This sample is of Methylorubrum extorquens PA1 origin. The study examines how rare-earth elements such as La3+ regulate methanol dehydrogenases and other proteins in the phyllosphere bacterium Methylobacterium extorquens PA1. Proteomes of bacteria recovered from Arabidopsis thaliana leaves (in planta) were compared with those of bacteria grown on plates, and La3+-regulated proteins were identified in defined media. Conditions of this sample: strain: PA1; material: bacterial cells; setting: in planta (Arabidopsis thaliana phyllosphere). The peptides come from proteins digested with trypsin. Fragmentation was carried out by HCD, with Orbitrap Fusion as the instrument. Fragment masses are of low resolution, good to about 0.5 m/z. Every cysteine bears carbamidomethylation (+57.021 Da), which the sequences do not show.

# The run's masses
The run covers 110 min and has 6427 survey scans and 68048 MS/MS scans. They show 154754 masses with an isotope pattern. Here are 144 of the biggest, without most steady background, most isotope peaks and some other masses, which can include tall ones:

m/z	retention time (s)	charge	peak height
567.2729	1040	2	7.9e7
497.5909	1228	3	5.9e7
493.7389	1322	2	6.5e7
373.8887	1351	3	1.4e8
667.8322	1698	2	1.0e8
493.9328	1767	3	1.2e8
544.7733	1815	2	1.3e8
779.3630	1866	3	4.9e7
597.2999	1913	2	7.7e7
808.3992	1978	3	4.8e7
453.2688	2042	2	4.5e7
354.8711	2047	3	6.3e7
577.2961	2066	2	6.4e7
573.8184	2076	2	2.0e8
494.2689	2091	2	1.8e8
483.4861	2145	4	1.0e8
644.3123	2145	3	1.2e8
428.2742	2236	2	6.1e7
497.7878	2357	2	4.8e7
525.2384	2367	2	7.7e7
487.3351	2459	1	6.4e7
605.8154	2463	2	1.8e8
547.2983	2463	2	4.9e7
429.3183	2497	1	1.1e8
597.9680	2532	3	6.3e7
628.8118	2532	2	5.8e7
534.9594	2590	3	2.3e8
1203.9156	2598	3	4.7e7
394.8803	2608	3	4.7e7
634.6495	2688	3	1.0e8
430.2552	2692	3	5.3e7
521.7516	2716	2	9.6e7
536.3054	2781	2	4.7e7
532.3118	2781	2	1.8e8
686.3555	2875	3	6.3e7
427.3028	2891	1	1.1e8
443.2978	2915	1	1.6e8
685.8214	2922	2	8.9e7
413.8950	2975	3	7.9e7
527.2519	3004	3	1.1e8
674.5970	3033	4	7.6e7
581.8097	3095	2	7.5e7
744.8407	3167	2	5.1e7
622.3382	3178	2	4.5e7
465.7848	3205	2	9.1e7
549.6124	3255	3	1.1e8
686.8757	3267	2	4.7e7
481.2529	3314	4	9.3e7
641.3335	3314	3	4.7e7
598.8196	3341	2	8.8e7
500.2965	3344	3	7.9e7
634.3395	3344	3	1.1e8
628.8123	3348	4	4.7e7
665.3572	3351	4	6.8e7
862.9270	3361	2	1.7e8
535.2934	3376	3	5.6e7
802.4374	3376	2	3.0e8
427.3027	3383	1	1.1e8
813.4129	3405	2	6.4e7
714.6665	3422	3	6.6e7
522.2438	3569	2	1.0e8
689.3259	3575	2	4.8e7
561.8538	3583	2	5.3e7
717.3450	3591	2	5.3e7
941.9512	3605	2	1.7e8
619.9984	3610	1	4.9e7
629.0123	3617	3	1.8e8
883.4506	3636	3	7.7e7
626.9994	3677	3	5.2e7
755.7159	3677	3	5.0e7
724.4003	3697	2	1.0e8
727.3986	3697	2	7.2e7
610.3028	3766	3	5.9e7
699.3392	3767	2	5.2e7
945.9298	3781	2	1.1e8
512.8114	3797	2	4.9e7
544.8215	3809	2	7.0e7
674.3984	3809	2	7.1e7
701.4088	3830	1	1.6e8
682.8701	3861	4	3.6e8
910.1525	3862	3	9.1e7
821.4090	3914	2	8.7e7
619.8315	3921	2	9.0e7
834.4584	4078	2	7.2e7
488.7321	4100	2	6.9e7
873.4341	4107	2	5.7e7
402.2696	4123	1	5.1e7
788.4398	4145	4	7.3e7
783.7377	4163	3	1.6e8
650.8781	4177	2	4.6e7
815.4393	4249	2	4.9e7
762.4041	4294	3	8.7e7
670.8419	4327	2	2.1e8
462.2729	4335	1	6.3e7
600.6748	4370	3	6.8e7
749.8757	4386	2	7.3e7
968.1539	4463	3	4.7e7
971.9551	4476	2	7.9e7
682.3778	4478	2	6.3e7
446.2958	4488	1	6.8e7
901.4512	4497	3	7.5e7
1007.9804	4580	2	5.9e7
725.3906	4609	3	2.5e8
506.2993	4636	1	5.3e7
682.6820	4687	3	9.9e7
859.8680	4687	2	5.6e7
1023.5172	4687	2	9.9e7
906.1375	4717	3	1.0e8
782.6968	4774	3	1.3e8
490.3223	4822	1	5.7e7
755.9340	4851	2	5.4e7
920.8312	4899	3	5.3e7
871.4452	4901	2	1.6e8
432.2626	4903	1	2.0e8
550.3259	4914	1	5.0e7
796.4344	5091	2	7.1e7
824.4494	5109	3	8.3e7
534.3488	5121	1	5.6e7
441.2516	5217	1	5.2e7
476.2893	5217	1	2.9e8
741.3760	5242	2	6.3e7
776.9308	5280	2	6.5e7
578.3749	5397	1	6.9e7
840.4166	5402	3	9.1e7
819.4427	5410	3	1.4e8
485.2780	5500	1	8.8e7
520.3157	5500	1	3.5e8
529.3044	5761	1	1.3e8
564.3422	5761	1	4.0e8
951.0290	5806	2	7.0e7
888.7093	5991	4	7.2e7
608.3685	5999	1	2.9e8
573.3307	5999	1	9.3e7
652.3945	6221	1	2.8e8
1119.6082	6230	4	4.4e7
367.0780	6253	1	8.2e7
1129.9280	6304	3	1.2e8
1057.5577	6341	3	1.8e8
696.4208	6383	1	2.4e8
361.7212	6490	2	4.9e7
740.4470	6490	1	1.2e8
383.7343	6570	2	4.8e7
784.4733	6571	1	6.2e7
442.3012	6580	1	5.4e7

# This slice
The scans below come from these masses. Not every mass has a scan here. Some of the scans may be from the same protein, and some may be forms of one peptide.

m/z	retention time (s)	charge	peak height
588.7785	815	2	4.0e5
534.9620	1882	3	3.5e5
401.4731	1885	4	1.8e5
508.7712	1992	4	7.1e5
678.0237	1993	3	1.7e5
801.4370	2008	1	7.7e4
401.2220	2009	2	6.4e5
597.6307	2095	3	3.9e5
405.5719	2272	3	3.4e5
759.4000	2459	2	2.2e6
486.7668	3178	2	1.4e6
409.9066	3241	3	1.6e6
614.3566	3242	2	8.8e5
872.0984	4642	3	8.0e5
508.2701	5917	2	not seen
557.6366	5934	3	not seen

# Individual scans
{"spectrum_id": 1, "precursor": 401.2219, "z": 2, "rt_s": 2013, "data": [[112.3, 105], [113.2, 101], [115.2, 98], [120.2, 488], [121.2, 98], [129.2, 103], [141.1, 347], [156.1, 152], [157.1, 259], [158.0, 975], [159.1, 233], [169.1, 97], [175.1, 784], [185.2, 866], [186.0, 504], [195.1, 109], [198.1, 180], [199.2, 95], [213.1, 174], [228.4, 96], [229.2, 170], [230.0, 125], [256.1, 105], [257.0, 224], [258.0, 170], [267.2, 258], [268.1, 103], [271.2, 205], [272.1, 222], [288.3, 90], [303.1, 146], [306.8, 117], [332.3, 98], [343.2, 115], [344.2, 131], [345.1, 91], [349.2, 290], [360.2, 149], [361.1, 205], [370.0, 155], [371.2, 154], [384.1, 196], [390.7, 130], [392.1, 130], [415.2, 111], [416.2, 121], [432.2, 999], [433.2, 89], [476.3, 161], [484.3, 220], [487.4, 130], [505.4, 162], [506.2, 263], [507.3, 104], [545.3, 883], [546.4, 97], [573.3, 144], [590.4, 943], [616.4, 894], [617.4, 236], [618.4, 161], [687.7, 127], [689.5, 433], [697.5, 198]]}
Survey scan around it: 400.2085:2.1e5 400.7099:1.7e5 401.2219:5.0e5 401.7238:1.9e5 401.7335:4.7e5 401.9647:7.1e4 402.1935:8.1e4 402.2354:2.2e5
Putative peptide: NAAIAWR, high, 99%
Source protein: Maltokinase (treS, A0A1S1P8L9, Methylorubrum extorquens)
Fragment matches: 157.1 y1-H2O | 158.0 a2 | 169.1 b2-NH3 | 175.1 y1 | 257.0 b3 | 343.2 y2-H2O | 344.2 y6++ or y2-NH3 | 361.1 y2 | 415.2 y3-NH3 | 432.2 y3 | 433.2 y3 M+1 | 545.3 y4 | 546.4 y4 M+1 | 616.4 y5 | 617.4 y5 M+1

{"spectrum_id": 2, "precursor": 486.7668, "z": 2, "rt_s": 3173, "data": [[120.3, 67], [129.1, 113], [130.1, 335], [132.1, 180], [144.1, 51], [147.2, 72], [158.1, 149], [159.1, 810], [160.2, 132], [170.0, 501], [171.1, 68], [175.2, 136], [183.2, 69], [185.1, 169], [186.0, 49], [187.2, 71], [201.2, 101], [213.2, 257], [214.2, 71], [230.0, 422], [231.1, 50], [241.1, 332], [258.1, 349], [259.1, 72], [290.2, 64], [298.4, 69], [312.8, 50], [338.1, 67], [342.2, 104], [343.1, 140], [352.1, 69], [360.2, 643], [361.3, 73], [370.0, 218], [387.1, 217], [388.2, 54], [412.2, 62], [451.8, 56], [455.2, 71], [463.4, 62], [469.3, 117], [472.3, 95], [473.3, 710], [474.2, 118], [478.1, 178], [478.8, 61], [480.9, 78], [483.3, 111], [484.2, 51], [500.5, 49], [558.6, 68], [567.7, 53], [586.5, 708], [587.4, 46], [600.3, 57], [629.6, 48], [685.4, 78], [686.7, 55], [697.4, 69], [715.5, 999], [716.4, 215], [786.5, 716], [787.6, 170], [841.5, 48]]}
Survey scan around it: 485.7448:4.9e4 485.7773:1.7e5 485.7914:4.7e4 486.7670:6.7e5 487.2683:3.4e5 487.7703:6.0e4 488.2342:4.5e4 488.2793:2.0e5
Putative peptide: WAELLGQR, high, 99%
Source protein: Maltokinase (treS, A0A1S1P8L9, Methylorubrum extorquens)
Fragment matches: 158.1 y1-NH3 | 175.2 y1 | 230.0 a2 | 258.1 b2 | 342.2 y3-H2O | 343.1 y3-NH3 | 360.2 y3 | 361.3 y3 M+1 | 387.1 b3 | 388.2 b3 M+1 | 473.3 y4 | 474.2 y4 M+1 | 478.1 precursor-H2O++ | 586.5 y5 | 587.4 y5 M+1 | 697.4 y6-H2O | 715.5 y6 | 716.4 y6 M+1 | 786.5 y7 | 787.6 y7 M+1

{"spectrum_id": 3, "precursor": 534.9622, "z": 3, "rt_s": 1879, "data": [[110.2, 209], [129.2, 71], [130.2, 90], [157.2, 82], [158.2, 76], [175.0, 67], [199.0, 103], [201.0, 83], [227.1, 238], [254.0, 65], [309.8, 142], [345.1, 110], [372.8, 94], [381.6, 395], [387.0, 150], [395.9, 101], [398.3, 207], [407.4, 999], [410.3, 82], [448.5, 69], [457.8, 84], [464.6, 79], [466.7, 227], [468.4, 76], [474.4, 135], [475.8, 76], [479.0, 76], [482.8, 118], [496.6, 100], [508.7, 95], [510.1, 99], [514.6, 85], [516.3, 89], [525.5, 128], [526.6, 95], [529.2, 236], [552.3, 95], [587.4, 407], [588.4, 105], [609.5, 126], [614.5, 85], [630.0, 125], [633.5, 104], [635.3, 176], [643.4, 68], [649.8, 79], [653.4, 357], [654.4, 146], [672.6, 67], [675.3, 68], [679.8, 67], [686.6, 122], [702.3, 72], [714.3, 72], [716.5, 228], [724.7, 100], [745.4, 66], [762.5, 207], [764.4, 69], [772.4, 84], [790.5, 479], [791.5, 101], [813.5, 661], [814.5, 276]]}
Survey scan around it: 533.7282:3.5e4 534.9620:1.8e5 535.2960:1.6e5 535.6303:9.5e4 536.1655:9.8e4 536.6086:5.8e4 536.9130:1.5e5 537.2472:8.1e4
Putative peptide: RLQPGTHPEIEIGR, high, 99%
Source protein: Maltokinase (treS, A0A1S1P8L9, Methylorubrum extorquens)
Fragment matches: 110.2 immonium H | 129.2 a1 | 157.2 y1-H2O | 175.0 y1 | 345.1 y3 | 395.9 b7++ | 398.3 b3 | 407.4 y7++ | 474.4 y4 | 475.8 y8++ | 529.2 precursor-H2O+++ | 552.3 b5 | 587.4 y5 | 588.4 y5 M+1 | 630.0 b11++ | 653.4 b6 | 654.4 b6 M+1 | 686.6 b12++ | 716.5 y6 | 790.5 b7 | 791.5 b7 M+1 | 813.5 y7 | 814.5 y7 M+1

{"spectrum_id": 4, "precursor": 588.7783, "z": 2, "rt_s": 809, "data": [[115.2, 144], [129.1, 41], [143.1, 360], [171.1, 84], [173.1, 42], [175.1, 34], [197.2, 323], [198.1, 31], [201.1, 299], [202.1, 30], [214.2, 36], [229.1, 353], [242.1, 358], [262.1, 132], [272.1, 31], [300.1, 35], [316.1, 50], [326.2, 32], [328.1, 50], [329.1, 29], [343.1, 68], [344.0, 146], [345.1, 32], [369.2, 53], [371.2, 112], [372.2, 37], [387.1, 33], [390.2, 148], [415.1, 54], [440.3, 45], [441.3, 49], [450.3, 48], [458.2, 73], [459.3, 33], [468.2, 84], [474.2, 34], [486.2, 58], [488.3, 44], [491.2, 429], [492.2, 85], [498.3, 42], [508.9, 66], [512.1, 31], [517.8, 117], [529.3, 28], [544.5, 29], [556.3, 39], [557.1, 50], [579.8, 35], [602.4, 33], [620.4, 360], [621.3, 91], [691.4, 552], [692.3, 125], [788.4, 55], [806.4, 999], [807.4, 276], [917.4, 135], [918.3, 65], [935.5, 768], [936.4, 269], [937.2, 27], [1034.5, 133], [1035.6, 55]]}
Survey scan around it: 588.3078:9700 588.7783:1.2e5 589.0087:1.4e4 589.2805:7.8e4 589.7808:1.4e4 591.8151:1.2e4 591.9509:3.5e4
Putative peptide: AAVEDAETQSR, high, 99%
Source protein: Maltokinase (treS, A0A1S1P8L9, Methylorubrum extorquens)
Fragment matches: 115.2 a2 | 143.1 b2 | 175.1 y1 | 214.2 a3 | 242.1 b3 | 262.1 y2 | 371.2 b4 | 390.2 y3 | 458.2 a5 | 468.2 b5-H2O or y8++ | 474.2 y4-NH3 | 486.2 b5 | 491.2 y4 | 492.2 y4 M+1 | 517.8 y9++ | 529.3 a6 | 579.8 precursor-H2O++ | 602.4 y5-H2O | 620.4 y5 | 621.3 y5 M+1 | 691.4 y6 | 692.3 y6 M+1 | 788.4 y7-H2O | 806.4 y7 | 807.4 y7 M+1 | 917.4 y8-H2O | 918.3 y8-H2O M+1 | 935.5 y8 | 936.4 y8 M+1 | 1034.5 y9 | 1035.6 y9 M+1

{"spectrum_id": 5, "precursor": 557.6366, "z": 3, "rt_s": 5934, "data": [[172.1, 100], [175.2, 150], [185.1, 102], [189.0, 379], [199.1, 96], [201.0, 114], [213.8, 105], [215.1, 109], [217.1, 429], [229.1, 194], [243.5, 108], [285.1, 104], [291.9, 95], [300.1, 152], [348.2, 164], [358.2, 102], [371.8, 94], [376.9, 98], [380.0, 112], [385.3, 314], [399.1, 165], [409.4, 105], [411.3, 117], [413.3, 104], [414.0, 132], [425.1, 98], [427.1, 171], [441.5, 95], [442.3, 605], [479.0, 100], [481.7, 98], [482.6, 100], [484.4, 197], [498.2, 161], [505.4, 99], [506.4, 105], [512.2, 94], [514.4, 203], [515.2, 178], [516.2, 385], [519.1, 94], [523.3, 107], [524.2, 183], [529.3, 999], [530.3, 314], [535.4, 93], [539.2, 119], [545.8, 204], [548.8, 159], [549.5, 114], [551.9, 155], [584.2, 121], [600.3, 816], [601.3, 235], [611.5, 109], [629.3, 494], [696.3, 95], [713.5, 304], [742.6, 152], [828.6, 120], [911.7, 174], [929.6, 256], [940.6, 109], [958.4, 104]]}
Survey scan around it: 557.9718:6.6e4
Putative peptide: SEVEALITDLASGPLR, high, 99%
Source protein: Maltokinase (treS, A0A1S1P8L9, Methylorubrum extorquens)
Fragment matches: 175.2 y1 | 189.0 a2 | 199.1 b2-H2O | 217.1 b2 | 385.3 y3 | 442.3 y4 | 498.2 b5-H2O | 516.2 b5 | 529.3 y5 | 530.3 y5 M+1 | 551.9 precursor-H2O+++ | 600.3 y6 | 601.3 y6 M+1 | 629.3 b6 | 713.5 y7 | 929.6 y9 | 958.4 b9

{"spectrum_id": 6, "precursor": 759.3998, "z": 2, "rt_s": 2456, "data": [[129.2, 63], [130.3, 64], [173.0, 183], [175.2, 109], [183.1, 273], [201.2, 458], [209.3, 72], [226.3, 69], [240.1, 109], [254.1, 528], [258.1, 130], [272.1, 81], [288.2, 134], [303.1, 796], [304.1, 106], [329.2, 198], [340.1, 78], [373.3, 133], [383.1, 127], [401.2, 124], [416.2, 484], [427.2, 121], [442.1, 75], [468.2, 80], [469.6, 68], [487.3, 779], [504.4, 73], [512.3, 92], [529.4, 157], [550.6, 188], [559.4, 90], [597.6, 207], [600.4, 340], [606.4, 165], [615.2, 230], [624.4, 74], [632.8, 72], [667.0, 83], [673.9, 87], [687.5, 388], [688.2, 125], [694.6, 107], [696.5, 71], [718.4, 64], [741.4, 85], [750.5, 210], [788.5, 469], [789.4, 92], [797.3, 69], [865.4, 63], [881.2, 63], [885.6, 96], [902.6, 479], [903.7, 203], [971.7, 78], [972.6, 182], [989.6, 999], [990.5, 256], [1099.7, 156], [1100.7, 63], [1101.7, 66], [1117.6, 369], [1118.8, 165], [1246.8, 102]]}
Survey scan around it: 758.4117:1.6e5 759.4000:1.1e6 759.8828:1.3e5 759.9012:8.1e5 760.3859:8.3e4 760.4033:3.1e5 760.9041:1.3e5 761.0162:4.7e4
Putative peptide: LSAEQSNTSIAIGAR, high, 99%
Source protein: Maltokinase (treS, A0A1S1P8L9, Methylorubrum extorquens)
Fragment matches: 173.0 a2 | 175.2 y1 | 183.1 b2-H2O | 201.2 b2 | 254.1 b3-H2O | 272.1 b3 | 303.1 y3 | 373.3 a4 | 401.2 b4 | 416.2 y4 | 487.3 y5 | 512.3 b5-NH3 | 529.4 b5 | 559.4 y11++ | 600.4 y6 | 687.5 y7 | 750.5 precursor-H2O++ | 788.5 y8 | 789.4 y8 M+1 | 885.6 y9-NH3 | 902.6 y9 | 903.7 y9 M+1 | 971.7 y10-H2O | 972.6 y10-NH3 | 989.6 y10 | 990.5 y10 M+1 | 1099.7 y11-H2O | 1117.6 y11 | 1118.8 y11 M+1 | 1246.8 y12

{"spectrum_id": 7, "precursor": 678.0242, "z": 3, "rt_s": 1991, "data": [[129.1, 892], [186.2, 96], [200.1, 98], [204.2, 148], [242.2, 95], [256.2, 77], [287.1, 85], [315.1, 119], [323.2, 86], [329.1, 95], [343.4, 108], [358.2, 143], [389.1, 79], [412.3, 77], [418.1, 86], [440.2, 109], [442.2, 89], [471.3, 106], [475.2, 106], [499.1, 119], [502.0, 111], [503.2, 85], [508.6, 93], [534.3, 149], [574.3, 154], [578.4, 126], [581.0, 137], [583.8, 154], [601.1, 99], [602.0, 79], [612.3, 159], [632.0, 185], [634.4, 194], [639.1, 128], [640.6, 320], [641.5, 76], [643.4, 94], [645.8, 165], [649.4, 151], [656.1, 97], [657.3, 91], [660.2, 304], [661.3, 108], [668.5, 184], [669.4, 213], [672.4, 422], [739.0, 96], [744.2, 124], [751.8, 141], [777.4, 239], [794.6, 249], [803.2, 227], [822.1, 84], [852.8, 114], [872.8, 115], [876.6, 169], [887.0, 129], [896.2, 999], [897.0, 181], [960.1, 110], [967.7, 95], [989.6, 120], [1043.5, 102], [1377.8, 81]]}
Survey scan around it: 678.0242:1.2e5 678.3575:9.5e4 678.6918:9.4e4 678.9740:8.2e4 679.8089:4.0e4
Putative peptide: IKSVQVDDSAIVKDGSGEGK, high, 99%
Source protein: Maltokinase (treS, A0A1S1P8L9, Methylorubrum extorquens)
Fragment matches: 129.1 y1-H2O | 186.2 y2-H2O | 204.2 y2 | 242.2 b2 | 389.1 y8++ | 534.3 y6 | 574.3 y12++ | 632.0 y13++ | 640.6 y19+++ | 649.4 y7 | 672.4 precursor-H2O+++ | 739.0 y15++ | 777.4 y8 | 803.2 y16++ | 822.1 b16++ | 852.8 y17++ | 876.6 y9 | 887.0 y18-H2O++ | 896.2 y18++ | 960.1 y19++ | 989.6 y10 | 1377.8 y14

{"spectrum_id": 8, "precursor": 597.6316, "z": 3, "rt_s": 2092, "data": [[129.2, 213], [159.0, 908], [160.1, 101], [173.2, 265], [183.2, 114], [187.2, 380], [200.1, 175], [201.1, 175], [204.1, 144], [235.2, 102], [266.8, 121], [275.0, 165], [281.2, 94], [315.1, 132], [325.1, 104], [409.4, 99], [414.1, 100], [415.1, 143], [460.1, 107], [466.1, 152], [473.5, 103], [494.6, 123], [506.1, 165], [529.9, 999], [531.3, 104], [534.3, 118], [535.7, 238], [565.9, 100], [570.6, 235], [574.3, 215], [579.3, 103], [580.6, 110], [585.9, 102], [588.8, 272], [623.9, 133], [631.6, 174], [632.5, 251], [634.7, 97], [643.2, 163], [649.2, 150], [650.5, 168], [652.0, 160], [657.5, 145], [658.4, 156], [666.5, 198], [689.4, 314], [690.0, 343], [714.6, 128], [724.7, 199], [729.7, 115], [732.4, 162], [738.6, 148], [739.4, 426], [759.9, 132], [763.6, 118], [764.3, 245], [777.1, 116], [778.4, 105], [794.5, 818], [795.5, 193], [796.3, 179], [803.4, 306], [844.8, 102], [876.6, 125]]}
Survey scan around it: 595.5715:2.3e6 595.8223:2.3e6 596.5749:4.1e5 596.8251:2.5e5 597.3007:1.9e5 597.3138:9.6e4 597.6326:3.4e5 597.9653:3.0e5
Compared with scan 7, the neutral mass is about 241.18 Da lighter. Recurring here: that scan's y2, y6, y7, y9 and y12++.
Putative peptide: SVQVDDSAIVKDGSGEGK, high, 99%
Source protein: Maltokinase (treS, A0A1S1P8L9, Methylorubrum extorquens)
Fragment matches: 159.0 a2 | 187.2 b2 | 204.1 y2 | 315.1 b3 | 460.1 y14+++ or y5-NH3 | 534.3 y6 | 574.3 y12++ | 649.2 y7 | 689.4 y14++ | 794.5 b16++ | 876.6 y9

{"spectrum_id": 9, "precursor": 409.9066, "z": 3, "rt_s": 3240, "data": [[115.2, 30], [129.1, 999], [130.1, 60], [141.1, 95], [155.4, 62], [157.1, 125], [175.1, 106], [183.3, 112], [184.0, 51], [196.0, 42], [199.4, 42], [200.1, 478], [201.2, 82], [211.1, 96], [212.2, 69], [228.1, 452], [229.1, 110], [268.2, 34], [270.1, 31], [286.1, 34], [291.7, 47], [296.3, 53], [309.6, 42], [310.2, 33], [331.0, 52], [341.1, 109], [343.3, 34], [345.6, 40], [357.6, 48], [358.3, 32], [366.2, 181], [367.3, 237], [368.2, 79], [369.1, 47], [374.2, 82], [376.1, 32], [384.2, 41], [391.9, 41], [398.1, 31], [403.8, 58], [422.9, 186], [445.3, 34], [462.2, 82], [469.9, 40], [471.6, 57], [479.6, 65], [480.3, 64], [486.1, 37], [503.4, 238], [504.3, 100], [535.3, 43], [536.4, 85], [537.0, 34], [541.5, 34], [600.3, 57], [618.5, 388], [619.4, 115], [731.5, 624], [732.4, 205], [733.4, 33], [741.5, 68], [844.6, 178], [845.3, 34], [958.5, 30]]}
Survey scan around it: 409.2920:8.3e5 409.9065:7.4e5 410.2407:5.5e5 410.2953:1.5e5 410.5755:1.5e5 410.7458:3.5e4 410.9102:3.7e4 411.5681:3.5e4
Putative peptide: GVLNILDEAKR, high, 99%
Source protein: Maltokinase (treS, A0A1S1P8L9, Methylorubrum extorquens)
Fragment matches: 129.1 a2 | 157.1 b2 | 175.1 y1 | 270.1 b3 | 366.2 y6++ or b4-H2O | 367.3 b4-NH3 | 368.2 b4-NH3 M+1 | 374.2 y3 | 384.2 b4 | 422.9 y7++ | 503.4 y4 | 504.3 y4 M+1 | 536.4 y9++ | 618.5 y5 | 619.4 y5 M+1 | 731.5 y6 | 732.4 y6 M+1 | 844.6 y7 | 958.5 y8

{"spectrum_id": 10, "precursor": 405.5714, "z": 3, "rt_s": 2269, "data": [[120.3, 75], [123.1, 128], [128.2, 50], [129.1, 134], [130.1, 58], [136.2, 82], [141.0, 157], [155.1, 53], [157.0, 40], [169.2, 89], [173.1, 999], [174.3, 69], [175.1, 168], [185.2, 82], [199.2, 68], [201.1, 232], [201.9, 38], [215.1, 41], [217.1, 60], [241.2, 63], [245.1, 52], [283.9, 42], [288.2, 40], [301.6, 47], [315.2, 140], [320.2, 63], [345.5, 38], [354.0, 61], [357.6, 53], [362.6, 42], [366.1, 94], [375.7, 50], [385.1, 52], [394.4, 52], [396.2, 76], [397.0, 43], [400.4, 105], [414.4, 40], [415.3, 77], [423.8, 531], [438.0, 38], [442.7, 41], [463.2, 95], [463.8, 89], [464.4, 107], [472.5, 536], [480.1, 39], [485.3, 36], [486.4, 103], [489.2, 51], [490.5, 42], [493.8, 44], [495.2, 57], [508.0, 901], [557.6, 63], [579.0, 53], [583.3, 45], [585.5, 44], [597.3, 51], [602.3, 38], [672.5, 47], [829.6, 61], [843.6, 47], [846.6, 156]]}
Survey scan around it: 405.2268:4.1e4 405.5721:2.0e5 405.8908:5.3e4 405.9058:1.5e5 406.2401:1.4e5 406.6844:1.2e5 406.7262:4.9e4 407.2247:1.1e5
Putative peptide: TVAPPFIASRR, high, 99%
Source protein: Maltokinase (treS, A0A1S1P8L9, Methylorubrum extorquens)
Fragment matches: 173.1 a2 | 175.1 y1 | 185.2 b4++ | 201.1 b2 | 315.2 y8+++ | 400.4 y3-H2O | 423.8 y7++ | 463.2 y8-H2O++ | 472.5 y8++ | 489.2 y4 | 508.0 y9++ | 557.6 y10++ | 602.3 y5 | 846.6 y7

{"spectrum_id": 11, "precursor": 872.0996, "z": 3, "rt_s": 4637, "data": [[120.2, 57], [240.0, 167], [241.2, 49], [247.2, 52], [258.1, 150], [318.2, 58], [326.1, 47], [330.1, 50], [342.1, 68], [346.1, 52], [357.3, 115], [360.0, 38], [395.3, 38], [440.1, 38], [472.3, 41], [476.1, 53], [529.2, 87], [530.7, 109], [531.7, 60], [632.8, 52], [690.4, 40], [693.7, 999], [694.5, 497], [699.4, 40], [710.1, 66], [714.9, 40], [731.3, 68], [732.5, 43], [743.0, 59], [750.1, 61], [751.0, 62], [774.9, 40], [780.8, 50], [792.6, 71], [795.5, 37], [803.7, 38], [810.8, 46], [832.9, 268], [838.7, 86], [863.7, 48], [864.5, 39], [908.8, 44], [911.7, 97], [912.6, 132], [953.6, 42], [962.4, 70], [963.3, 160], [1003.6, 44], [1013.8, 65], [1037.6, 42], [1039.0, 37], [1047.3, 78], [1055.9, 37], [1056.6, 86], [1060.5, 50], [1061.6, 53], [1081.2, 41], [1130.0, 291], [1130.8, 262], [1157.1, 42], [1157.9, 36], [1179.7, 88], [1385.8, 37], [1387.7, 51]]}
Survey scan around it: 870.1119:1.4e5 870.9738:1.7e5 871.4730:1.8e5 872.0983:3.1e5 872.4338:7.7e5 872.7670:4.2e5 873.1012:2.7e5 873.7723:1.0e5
Putative peptide: GSLVFSTTSAYDPEVPFEAADVRR, fairly high, 90%
Source protein: Maltokinase (treS, A0A1S1P8L9, Methylorubrum extorquens)
Fragment matches: 120.2 immonium F | 240.0 b3-H2O | 258.1 b3 | 357.3 b4 | 530.7 y9++ | 693.7 y12++ | 751.0 y13++ | 832.9 y14++ | 911.7 y16++ | 963.3 y8 | 1055.9 y19++ | 1060.5 y9 | 1130.0 y20++ | 1385.8 y12

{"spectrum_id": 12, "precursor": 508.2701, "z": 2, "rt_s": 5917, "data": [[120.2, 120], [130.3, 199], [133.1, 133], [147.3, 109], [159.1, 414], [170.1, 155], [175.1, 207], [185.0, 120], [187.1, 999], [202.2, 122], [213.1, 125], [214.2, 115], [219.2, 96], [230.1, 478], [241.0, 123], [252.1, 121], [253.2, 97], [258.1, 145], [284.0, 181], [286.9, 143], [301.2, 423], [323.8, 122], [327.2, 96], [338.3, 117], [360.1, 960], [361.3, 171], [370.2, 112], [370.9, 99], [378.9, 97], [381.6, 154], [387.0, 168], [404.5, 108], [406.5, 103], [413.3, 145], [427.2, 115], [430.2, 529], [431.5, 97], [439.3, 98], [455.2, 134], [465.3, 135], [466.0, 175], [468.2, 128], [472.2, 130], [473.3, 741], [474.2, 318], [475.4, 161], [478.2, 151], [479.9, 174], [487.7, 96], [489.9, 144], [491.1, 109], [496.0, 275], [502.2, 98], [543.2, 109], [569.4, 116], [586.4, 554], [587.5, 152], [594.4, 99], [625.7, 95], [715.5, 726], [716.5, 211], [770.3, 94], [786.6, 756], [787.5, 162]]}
Relative to scan 2, this peptide measures about 43.01 Da heavier. The peaks in common include scan 2's y1, y3, y4, y5, y6 and y7. Shifted by that mass: that scan's b2 to 301.2, b3 to 430.2.
Putative peptide: [Carbamyl]-WAELLGQR, fairly high, 85% or anything else, very low, 15%
Source protein: Maltokinase (treS, A0A1S1P8L9, Methylorubrum extorquens)
Fragment matches: 159.1 immonium W | 175.1 y1 | 202.2 a1 | 230.1 b1 | 301.2 b2 | 360.1 y3 | 361.3 y3 M+1 | 430.2 b3 | 473.3 y4 | 474.2 y4 M+1 | 543.2 b4 | 569.4 y5-NH3 | 586.4 y5 | 587.5 y5 M+1 | 715.5 y6 | 716.5 y6 M+1 | 786.6 y7 | 787.5 y7 M+1

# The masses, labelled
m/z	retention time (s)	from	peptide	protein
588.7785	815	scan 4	AAVEDAETQSR	treS
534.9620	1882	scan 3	RLQPGTHPEIEIGR	treS
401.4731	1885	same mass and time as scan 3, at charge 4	RLQPGTHPEIEIGR	treS
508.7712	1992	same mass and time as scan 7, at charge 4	IKSVQVDDSAIVKDGSGEGK	treS
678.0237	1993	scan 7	IKSVQVDDSAIVKDGSGEGK	treS
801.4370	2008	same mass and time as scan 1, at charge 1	NAAIAWR	treS
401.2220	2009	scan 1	NAAIAWR	treS
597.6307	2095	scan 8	SVQVDDSAIVKDGSGEGK	treS
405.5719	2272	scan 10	TVAPPFIASRR	treS
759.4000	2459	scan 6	LSAEQSNTSIAIGAR	treS
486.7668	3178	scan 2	WAELLGQR	treS
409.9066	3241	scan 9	GVLNILDEAKR	treS
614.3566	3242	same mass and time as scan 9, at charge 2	GVLNILDEAKR	treS
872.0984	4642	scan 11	GSLVFSTTSAYDPEVPFEAADVRR	treS
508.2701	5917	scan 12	[Carbamyl]-WAELLGQR	treS
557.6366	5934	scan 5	SEVEALITDLASGPLR	treS

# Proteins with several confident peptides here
- Scans 1, 2, 3, 4, 5, 6, 7, 8, 9, 10, 11 and 12: 11 peptides of Maltokinase (treS, A0A1S1P8L9, Methylorubrum extorquens). These scans cover residues 585-595, 604-623, 701-739, 747-760, 839-846, 911-926, 1006-1012, 1032-1042 and 1073-1083 of its 1088 residues.